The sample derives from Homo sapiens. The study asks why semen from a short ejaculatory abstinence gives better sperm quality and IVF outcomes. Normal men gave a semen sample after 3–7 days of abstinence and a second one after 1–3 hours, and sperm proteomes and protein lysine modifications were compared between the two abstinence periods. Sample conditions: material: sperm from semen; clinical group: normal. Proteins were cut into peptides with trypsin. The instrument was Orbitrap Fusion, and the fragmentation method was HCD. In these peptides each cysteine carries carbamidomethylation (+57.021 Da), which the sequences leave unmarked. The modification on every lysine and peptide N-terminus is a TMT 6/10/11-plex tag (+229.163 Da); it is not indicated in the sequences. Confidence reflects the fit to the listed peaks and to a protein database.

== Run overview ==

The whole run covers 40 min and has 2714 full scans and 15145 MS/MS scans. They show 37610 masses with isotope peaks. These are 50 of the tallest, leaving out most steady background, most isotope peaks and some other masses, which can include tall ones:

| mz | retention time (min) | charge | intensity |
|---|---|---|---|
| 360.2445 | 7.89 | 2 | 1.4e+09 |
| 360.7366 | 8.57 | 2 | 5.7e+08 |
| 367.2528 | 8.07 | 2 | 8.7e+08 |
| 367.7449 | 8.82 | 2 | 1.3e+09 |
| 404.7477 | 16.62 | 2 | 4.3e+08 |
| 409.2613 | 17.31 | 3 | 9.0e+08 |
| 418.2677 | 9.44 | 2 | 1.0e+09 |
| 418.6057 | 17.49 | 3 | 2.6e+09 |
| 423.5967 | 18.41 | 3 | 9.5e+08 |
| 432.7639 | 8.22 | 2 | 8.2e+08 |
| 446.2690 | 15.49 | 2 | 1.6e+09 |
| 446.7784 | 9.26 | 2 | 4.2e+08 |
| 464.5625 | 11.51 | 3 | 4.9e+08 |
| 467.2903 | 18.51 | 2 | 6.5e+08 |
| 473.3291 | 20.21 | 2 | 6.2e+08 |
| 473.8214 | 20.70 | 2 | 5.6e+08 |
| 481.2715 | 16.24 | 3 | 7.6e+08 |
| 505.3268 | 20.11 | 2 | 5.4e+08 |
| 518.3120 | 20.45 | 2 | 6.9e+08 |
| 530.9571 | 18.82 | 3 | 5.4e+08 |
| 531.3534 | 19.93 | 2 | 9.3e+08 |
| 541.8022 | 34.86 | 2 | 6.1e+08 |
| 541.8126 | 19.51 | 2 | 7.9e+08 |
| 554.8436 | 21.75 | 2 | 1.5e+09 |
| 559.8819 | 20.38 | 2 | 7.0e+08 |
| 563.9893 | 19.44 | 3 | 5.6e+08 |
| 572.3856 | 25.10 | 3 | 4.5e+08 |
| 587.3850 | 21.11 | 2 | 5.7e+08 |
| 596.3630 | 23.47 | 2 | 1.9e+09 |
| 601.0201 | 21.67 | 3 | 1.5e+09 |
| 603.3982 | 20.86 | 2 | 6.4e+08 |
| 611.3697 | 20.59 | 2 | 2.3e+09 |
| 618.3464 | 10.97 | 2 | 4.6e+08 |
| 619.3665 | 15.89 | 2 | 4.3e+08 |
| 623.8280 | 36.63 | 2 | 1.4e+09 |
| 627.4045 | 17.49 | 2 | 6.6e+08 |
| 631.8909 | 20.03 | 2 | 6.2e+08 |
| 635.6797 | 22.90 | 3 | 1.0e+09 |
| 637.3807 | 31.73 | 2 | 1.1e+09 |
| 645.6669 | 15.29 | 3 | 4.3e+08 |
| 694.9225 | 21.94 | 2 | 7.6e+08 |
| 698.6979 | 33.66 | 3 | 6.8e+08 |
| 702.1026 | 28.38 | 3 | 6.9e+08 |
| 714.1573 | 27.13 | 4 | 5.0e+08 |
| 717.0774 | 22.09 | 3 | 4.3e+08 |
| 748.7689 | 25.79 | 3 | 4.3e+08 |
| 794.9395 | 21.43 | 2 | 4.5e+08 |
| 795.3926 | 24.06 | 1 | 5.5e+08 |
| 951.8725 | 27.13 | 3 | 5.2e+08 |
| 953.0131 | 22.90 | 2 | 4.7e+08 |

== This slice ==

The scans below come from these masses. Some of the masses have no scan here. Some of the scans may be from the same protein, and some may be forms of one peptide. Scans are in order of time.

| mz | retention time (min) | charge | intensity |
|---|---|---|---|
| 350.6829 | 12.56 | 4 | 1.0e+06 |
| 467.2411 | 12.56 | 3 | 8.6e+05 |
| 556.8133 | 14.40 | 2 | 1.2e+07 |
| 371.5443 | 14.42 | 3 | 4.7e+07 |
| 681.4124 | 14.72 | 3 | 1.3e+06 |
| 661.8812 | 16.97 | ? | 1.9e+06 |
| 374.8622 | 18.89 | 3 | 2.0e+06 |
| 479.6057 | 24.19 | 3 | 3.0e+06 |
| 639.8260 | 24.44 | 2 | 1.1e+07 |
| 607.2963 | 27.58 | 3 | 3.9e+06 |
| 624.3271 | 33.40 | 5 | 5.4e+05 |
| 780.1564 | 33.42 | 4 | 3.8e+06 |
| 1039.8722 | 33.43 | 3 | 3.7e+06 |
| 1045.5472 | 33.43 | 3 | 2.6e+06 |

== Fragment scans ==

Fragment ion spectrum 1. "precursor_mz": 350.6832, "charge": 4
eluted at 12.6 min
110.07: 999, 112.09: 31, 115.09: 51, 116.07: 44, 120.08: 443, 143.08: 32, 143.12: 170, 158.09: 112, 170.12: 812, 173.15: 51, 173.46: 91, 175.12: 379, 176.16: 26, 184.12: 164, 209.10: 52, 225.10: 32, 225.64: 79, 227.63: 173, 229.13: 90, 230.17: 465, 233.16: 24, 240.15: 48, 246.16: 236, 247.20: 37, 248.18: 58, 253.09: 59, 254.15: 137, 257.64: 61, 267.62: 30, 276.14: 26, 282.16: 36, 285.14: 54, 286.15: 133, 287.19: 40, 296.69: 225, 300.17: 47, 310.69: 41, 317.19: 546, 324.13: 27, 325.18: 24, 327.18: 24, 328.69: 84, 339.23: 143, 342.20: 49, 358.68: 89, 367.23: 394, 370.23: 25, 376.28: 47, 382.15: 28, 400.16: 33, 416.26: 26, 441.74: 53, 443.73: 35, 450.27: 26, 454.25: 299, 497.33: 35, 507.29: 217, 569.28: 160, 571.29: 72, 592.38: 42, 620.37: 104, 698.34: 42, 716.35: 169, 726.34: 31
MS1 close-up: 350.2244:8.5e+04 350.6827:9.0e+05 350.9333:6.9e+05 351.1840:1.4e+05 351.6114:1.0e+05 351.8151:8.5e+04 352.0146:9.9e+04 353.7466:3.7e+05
Fragment ions: 175.12 -> y1; 246.16 -> y2; 317.19 -> y3; 454.25 -> y4; 227.63 -> y4++; 569.28 -> y5; 285.14 -> y5++; 716.35 -> y6; 358.68 -> y6++; 443.73 -> y8++; 367.23 -> b1; 184.12 -> b1++; 257.64 -> b2++; 571.29 -> b3; 286.15 -> b3++; 158.09 -> y1-NH3; 229.13 -> y2-NH3; 300.17 -> y3-NH3; 276.14 -> y5-H2O++; 698.34 -> y6-H2O; 450.27 -> b2-CH4SO; 507.29 -> b3-CH4SO; 620.37 -> b4-CH4SO; 339.23 -> a1; 115.09 -> int AA-CO; 143.08 -> int AA; 209.10 -> int HA; 225.10 -> int DH-CO; 253.09 -> int DH; 324.13 -> int DHA; 400.16 -> int FDH; 110.07 -> H immonium; 112.09 -> R-NH3 immonium; 120.08 -> F immonium; 230.17 -> whole tag
Possible peptides:
1. HM[+15.9949]GLFDHAAR	99%
Protein: Isocitrate dehydrogenase [NAD] subunit alpha, mitochondrial (IDH3A, P50213)

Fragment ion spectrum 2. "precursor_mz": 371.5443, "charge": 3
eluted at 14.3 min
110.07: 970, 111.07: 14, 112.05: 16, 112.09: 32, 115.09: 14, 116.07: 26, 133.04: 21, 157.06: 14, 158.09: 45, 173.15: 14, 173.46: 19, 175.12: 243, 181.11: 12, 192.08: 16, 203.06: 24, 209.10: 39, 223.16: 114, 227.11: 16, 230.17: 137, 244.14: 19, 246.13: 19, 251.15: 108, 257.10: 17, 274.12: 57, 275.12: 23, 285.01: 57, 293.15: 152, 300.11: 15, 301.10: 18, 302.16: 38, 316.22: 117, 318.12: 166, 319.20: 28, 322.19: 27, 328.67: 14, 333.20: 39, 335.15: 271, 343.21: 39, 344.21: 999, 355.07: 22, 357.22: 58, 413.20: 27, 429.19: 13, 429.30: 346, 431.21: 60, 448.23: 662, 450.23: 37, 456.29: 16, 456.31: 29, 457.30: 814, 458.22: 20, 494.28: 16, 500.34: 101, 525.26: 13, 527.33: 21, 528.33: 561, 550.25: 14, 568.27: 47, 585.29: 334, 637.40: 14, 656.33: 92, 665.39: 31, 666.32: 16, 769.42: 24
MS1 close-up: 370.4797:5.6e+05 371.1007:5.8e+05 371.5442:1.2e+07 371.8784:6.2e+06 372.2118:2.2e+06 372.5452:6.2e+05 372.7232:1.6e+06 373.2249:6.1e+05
Fragment ions: 175.12 -> y1; 335.15 -> y2; 448.23 -> y3; 585.29 -> y4; 293.15 -> y4++; 656.33 -> y5; 328.67 -> y5++; 769.42 -> y6; 344.21 -> b1; 457.30 -> b2; 528.33 -> b3; 665.39 -> b4; 333.20 -> b4++; 158.09 -> y1-NH3; 318.12 -> y2-NH3; 431.21 -> y3-NH3; 568.27 -> y4-NH3; 316.22 -> a1; 429.30 -> a2; 500.34 -> a3; 637.40 -> a4; 181.11 -> int AH-CO; 209.10 -> int AH; 223.16 -> int HL-CO; 246.13 -> int LC-CO; 251.15 -> int HL; 274.12 -> int LC; 322.19 -> int LAH; 110.07 -> H immonium; 112.09 -> R-NH3 immonium; 133.04 -> C(cam) immonium; 230.17 -> whole tag
Possible peptides:
1. NLAHLCR	99%
Protein: IQ domain-containing protein N (IQCN, Q9H0B3)

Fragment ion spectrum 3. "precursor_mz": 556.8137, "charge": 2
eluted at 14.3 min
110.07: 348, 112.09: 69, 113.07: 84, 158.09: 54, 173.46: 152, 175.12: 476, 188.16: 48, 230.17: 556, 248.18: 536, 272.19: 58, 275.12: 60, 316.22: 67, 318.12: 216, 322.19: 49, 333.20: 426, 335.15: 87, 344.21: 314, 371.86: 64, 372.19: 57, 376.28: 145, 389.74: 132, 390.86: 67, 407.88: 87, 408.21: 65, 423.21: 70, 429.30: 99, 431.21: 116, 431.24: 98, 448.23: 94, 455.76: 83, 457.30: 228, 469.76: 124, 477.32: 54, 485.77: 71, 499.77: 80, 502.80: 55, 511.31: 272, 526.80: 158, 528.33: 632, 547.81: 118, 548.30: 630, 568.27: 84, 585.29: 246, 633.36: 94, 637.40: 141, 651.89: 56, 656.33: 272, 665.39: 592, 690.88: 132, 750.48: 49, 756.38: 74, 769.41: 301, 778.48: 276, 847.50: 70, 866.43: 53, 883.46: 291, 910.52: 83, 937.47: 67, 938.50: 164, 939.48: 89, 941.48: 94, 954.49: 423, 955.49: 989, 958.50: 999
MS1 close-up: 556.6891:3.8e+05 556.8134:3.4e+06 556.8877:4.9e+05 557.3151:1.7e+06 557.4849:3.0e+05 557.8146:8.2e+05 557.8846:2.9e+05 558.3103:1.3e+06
Same neutral mass as scan 2, at another charge and at about the same time. Shared peaks include scan 2's b4, b4++, y1, y2, y3, y4, y5 and y6.
Fragment ions: 175.12 -> y1; 335.15 -> y2; 448.23 -> y3; 585.29 -> y4; 656.33 -> y5; 769.41 -> y6; 344.21 -> b1; 457.30 -> b2; 528.33 -> b3; 665.39 -> b4; 333.20 -> b4++; 778.48 -> b5; 389.74 -> b5++; 938.50 -> b6; 469.76 -> b6++; 158.09 -> y1-NH3; 318.12 -> y2-NH3; 431.21 -> y3-NH3; 568.27 -> y4-NH3; 511.31 -> b3-NH3; 316.22 -> a1; 429.30 -> a2; 637.40 -> a4; 750.48 -> a5; 910.52 -> a6; 547.81 -> precursor-H2O++; 548.30 -> precursor-NH3++; 322.19 -> int LAH; 110.07 -> H immonium; 112.09 -> R-NH3 immonium; 230.17 -> whole tag
Possible peptides:
1. NLAHLCR	99%
Protein: IQ domain-containing protein N (IQCN, Q9H0B3)

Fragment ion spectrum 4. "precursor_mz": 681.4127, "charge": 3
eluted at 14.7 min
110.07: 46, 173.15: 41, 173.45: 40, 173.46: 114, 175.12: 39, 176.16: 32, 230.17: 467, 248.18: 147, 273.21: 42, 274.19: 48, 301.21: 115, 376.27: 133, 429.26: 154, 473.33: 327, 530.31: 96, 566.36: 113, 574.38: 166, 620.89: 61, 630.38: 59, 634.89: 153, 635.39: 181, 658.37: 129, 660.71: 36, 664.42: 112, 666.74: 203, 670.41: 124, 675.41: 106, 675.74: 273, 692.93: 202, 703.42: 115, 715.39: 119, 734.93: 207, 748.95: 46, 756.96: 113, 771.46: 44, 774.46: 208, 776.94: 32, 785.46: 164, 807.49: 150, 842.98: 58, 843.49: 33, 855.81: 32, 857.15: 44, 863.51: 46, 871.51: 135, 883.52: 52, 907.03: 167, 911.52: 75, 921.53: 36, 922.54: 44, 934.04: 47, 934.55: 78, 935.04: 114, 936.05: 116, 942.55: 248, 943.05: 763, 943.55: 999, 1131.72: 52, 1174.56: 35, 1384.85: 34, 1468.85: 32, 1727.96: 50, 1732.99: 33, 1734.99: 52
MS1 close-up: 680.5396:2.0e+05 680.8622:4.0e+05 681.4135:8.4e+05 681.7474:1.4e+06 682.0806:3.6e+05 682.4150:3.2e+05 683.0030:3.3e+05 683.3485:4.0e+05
Fragment ions: 376.27 -> y1; 473.33 -> y2; 574.38 -> y3; 703.42 -> y4; 774.46 -> y5; 1131.72 -> y6; 566.36 -> y6++; 664.42 -> y8++; 1384.85 -> y9; 692.93 -> y9++; 756.96 -> y10++; 807.49 -> y11++; 871.51 -> y12++; 301.21 -> b1; 429.26 -> b2; 530.31 -> b3; 658.37 -> b4; 715.39 -> b5; 911.52 -> b7; 634.89 -> b8++; 670.41 -> b9++; 1468.85 -> b10; 734.93 -> b10++; 785.46 -> b11++; 776.94 -> b11-NH3++; 273.21 -> a1; 630.38 -> a4; 883.52 -> a7; 675.41 -> precursor-H2O+++; 675.74 -> precursor-NH3+++; 230.17 -> whole tag; 635.39 -> b8++ iso1
Possible peptides:
1. AQTQGPVKAETPK	99%
Protein: IQ domain-containing protein N (IQCN, Q9H0B3)

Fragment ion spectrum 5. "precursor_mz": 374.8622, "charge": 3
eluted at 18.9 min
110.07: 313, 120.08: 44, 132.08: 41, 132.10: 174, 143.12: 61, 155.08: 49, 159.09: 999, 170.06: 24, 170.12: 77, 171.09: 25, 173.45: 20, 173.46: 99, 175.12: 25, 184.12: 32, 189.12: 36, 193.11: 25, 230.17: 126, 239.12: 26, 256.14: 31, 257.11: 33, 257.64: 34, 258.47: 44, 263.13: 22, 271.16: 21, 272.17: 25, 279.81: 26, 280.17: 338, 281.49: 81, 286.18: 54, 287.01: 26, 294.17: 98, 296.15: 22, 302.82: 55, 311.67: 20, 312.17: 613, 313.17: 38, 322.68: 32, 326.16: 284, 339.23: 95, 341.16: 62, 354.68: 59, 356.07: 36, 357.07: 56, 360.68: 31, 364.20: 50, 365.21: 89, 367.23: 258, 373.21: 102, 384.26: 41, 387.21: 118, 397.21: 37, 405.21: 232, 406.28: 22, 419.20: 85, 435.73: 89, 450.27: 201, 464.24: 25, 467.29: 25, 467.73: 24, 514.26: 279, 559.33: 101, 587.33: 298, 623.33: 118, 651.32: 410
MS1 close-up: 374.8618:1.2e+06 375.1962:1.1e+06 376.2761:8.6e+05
Fragment ions: 132.10 -> y1; 189.12 -> y2; 286.18 -> y3; 367.23 -> b1; 184.12 -> b1++; 514.26 -> b2; 257.64 -> b2++; 651.32 -> b3; 326.16 -> b3++; 419.20 -> b4++; 467.73 -> b5++; 450.27 -> b2-CH4SO; 587.33 -> b3-CH4SO; 339.23 -> a1; 623.33 -> a3; 155.08 -> int PG; 341.16 -> int WPG; 110.07 -> H immonium; 159.09 -> W immonium; 230.17 -> whole tag
Possible peptides:
1. HM[+15.9949]HWPGI	99%
Protein: IQ domain-containing protein N (IQCN, Q9H0B3)

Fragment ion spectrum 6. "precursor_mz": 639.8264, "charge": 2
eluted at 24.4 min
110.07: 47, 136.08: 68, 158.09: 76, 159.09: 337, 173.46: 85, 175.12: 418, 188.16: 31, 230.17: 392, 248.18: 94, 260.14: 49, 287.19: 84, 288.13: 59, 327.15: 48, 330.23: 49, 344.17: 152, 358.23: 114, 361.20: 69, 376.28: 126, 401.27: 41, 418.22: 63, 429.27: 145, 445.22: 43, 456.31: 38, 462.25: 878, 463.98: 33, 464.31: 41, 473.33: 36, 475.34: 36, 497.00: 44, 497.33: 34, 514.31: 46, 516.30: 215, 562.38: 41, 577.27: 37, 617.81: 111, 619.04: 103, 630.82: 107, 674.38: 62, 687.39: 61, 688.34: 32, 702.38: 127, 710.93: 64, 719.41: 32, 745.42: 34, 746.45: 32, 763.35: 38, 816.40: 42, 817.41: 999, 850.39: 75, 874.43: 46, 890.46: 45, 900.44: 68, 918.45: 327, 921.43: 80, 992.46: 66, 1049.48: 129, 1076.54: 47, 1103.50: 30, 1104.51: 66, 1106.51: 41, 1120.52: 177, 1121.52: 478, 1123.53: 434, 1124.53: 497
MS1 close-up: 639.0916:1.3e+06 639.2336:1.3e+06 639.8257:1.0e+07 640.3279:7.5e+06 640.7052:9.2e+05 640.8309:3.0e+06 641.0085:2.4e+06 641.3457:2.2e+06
Fragment ions: 175.12 -> y1; 361.20 -> y2; 462.25 -> y3; 577.27 -> y4; 763.35 -> y5; 850.39 -> y6; 921.43 -> y7; 992.46 -> y8; 287.19 -> b1; 358.23 -> b2; 429.27 -> b3; 516.30 -> b4; 702.38 -> b5; 817.41 -> b6; 918.45 -> b7; 158.09 -> y1-NH3; 344.17 -> y2-NH3; 445.22 -> y3-NH3; 900.44 -> b7-H2O; 330.23 -> a2; 401.27 -> a3; 674.38 -> a5; 890.46 -> a7; 630.82 -> precursor-H2O++; 260.14 -> int TW-CO; 288.13 -> int TW; 159.09 -> W immonium; 230.17 -> whole tag
Possible peptides:
1. GAASWDTWR	99%
Protein: IQ domain-containing protein N (IQCN, Q9H0B3)

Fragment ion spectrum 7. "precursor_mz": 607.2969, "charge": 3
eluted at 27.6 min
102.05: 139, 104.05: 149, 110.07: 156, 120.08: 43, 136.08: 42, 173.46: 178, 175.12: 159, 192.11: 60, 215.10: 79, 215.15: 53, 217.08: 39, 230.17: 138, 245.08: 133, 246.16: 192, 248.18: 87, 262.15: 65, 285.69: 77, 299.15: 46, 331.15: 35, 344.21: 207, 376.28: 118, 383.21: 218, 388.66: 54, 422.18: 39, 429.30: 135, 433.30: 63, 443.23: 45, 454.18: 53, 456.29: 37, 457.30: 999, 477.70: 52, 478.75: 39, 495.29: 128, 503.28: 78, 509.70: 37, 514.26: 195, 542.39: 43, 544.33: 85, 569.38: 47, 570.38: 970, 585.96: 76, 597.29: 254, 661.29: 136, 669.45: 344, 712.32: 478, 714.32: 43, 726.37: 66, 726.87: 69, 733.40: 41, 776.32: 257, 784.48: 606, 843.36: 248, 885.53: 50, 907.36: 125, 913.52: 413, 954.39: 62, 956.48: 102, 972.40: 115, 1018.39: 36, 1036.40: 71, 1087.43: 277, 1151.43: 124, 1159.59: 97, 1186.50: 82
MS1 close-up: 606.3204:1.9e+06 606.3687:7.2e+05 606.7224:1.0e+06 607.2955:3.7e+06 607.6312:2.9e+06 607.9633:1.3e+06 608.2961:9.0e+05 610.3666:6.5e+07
Fragment ions: 175.12 -> y1; 246.16 -> y2; 383.21 -> y3; 192.11 -> y3++; 514.26 -> y4; 661.29 -> y5; 331.15 -> y5++; 776.32 -> y6; 388.66 -> y6++; 907.36 -> y7; 454.18 -> y7++; 1036.40 -> y8; 1151.43 -> y9; 344.21 -> b1; 457.30 -> b2; 570.38 -> b3; 669.45 -> b4; 784.48 -> b5; 913.52 -> b6; 1159.59 -> b8; 597.29 -> y5-CH4SO; 299.15 -> y5-CH4SO++; 712.32 -> y6-CH4SO; 843.36 -> y7-CH4SO; 422.18 -> y7-CH4SO++; 972.40 -> y8-CH4SO; 1018.39 -> y8-H2O; 509.70 -> y8-H2O++; 1087.43 -> y9-CH4SO; 1186.50 -> y10-CH4SO; 429.30 -> a2; 542.39 -> a3; 585.96 -> precursor-CH4SO+++; 215.10 -> int VD; 217.08 -> int DE-CO; 245.08 -> int DE; 102.05 -> E immonium; 104.05 -> M immonium; 110.07 -> H immonium; 230.17 -> whole tag
Possible peptides:
1. NILVDEMDM[+15.9949]MHAR	95%
Protein: IQ domain-containing protein N (IQCN, Q9H0B3)

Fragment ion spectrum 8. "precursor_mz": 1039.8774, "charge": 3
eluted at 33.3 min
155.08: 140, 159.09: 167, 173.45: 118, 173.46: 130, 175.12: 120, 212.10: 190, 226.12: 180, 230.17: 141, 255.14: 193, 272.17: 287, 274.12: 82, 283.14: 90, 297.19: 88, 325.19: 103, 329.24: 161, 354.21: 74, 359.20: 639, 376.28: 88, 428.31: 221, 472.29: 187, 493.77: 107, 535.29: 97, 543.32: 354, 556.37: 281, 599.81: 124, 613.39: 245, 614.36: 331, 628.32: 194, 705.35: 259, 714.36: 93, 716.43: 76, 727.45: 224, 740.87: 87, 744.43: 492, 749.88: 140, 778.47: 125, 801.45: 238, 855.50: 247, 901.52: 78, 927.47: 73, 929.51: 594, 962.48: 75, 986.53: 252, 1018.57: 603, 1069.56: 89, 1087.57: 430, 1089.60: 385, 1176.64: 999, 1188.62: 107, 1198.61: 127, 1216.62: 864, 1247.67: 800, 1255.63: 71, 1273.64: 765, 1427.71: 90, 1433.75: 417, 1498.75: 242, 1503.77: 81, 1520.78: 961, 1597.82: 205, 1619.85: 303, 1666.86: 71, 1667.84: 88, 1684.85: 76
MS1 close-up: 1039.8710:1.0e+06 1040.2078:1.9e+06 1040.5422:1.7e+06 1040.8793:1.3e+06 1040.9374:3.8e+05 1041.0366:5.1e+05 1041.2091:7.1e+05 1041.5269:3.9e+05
Fragment ions: 175.12 -> y1; 272.17 -> y2; 359.20 -> y3; 472.29 -> y4; 543.32 -> y5; 614.36 -> y6; 727.45 -> y7; 855.50 -> y8; 1018.57 -> y9; 1089.60 -> y10; 1176.64 -> y11; 1247.67 -> y12; 1433.75 -> y13; 1520.78 -> y14; 1619.85 -> y15; 329.24 -> b1; 428.31 -> b2; 556.37 -> b3; 613.39 -> b4; 744.43 -> b5; 801.45 -> b6; 929.51 -> b7; 986.53 -> b8; 1087.57 -> b9; 1216.62 -> b10; 1273.64 -> b11; 1427.71 -> b13; 1498.75 -> b14; 1597.82 -> b15; 1684.85 -> b16; 255.14 -> y2-NH3; 1069.56 -> b9-H2O; 1198.61 -> b10-H2O; 1255.63 -> b11-H2O; 1666.86 -> b16-H2O; 716.43 -> a5; 901.52 -> a7; 1188.62 -> a10; 155.08 -> int GP; 212.10 -> int GPG; 226.12 -> int PGA; 274.12 -> int SW; 283.14 -> int GPGA; 325.19 -> int PGAV; 159.09 -> W immonium; 230.17 -> whole tag
Possible peptides:
1. VVQGMGQGTEGPGAVSWASAYQLAALSPR	99%
Protein: IQ domain-containing protein N (IQCN, Q9H0B3)

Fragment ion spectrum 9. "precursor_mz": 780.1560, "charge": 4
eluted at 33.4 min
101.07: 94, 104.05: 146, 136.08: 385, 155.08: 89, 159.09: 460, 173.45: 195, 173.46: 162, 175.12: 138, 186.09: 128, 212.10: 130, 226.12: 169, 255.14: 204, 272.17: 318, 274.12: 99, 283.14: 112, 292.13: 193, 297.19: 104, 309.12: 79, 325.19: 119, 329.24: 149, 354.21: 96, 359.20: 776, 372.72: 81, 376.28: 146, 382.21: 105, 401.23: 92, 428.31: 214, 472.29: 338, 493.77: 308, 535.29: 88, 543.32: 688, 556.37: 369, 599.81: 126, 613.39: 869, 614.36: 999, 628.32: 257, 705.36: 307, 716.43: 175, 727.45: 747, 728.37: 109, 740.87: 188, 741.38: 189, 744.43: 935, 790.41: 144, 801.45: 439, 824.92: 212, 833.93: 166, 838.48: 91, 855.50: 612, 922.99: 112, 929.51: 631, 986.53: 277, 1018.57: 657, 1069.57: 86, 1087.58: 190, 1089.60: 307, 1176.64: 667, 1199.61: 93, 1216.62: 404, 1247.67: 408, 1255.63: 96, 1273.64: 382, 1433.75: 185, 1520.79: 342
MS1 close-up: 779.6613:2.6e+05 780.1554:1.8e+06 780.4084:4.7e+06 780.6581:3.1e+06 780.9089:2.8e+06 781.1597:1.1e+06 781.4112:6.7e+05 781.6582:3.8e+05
The same neutral mass as scan 8, in a different charge state and at about the same time. Recurring here: that scan's y7, y8, y9, y10, y11, y12, y13 and y14.
Fragment ions: 175.12 -> y1; 272.17 -> y2; 359.20 -> y3; 472.29 -> y4; 543.32 -> y5; 614.36 -> y6; 727.45 -> y7; 855.50 -> y8; 1018.57 -> y9; 1089.60 -> y10; 1176.64 -> y11; 1247.67 -> y12; 1433.75 -> y13; 1520.79 -> y14; 922.99 -> y18++; 329.24 -> b1; 428.31 -> b2; 556.37 -> b3; 613.39 -> b4; 744.43 -> b5; 801.45 -> b6; 929.51 -> b7; 986.53 -> b8; 1087.58 -> b9; 1216.62 -> b10; 1273.64 -> b11; 255.14 -> y2-NH3; 838.48 -> y8-NH3; 1069.57 -> b9-H2O; 1255.63 -> b11-H2O; 716.43 -> a5; 155.08 -> int GP; 186.09 -> int QG; 212.10 -> int GPG; 226.12 -> int PGA; 274.12 -> int SW; 283.14 -> int GPGA; 292.13 -> int YQ; 325.19 -> int PGAV; 101.07 -> Q immonium; 104.05 -> M immonium; 136.08 -> Y immonium; 159.09 -> W immonium
Possible peptides:
1. VVQGMGQGTEGPGAVSWASAYQLAALSPR	99%
Protein: IQ domain-containing protein N (IQCN, Q9H0B3)

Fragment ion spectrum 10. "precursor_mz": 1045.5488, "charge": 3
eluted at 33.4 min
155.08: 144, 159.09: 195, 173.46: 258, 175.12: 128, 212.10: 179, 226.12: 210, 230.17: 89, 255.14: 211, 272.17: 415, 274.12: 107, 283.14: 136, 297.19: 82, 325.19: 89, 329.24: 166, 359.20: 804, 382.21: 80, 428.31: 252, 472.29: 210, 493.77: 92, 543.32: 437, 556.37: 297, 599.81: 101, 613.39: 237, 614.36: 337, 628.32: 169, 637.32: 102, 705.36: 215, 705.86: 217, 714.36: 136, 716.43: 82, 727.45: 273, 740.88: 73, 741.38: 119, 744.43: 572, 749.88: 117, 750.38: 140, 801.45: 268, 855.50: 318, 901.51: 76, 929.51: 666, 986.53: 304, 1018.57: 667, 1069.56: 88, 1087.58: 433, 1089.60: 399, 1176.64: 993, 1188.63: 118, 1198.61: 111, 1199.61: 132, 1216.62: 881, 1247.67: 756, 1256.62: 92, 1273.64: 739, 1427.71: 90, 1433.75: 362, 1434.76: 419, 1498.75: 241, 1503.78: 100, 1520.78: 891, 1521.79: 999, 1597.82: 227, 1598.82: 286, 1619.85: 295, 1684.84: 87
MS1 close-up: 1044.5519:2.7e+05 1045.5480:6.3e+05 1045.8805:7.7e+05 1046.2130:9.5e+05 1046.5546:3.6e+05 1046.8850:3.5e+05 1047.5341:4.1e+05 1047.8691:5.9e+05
Fragment ions: 175.12 -> y1; 272.17 -> y2; 359.20 -> y3; 472.29 -> y4; 543.32 -> y5; 614.36 -> y6; 727.45 -> y7; 855.50 -> y8; 1018.57 -> y9; 1089.60 -> y10; 1176.64 -> y11; 1247.67 -> y12; 329.24 -> b1; 428.31 -> b2; 556.37 -> b3; 613.39 -> b4; 744.43 -> b5; 801.45 -> b6; 929.51 -> b7; 986.53 -> b8; 1087.58 -> b9; 1216.62 -> b10; 1273.64 -> b11; 1427.71 -> b13; 1498.75 -> b14; 1597.82 -> b15; 1684.84 -> b16; 255.14 -> y2-NH3; 1069.56 -> b9-H2O; 1198.61 -> b10-H2O; 1256.62 -> b11-NH3; 716.43 -> a5; 901.51 -> a7; 1188.63 -> a10; 155.08 -> int GP; 212.10 -> int GPG; 226.12 -> int PGA; 274.12 -> int W[+15.9949]A; 283.14 -> int GPGA; 325.19 -> int PGAV; 159.09 -> W immonium; 230.17 -> whole tag; 1199.61 -> b10-H2O iso1; 1598.82 -> b15 iso1
Possible peptides:
1. VVQGMGQGTEGPGAVSW[+15.9949]ASAYQLAALSPR as its M+1 isotope	60%
2. VVQGMGQGTEGP[+15.9949]GAVSWASAYQLAALSPR as its M+1 isotope	30%
Positional isomers that this scan does not fully resolve.
Protein: IQ domain-containing protein N (IQCN, Q9H0B3)

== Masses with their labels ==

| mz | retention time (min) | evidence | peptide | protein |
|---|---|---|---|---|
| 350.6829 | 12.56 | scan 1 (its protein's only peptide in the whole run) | HM[+15.9949]GLFDHAAR | IDH3A (rests on one peptide) |
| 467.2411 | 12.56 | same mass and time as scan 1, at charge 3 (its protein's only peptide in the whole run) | HM[+15.9949]GLFDHAAR | IDH3A (rests on one peptide) |
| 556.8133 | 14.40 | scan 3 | NLAHLCR | IQCN |
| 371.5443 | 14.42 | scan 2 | NLAHLCR | IQCN |
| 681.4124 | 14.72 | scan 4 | AQTQGPVKAETPK | IQCN |
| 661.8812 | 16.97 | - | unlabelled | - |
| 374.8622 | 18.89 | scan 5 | HM[+15.9949]HWPGI | IQCN |
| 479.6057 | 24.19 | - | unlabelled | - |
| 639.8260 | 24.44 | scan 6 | GAASWDTWR | IQCN |
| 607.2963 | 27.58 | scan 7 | NILVDEMDM[+15.9949]MHAR | IQCN |
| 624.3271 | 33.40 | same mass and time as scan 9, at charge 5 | VVQGMGQGTEGPGAVSWASAYQLAALSPR | IQCN |
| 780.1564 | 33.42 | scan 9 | VVQGMGQGTEGPGAVSWASAYQLAALSPR | IQCN |
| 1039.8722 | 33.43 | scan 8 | VVQGMGQGTEGPGAVSWASAYQLAALSPR | IQCN |
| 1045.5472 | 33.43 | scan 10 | VVQGMGQGTEGPGAVSW[+15.9949]ASAYQLAALSPR as its M+1 isotope (site uncertain) | IQCN |

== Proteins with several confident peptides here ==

- Scans 2, 3, 4, 5, 6, 7, 8, 9 and 10: 6 peptides of IQ domain-containing protein N (IQCN, Q9H0B3). These scans cover residues 93-105, 312-324, 894-902, 968-974, 1080-1108 and 1174-1180 of its 1180 residues.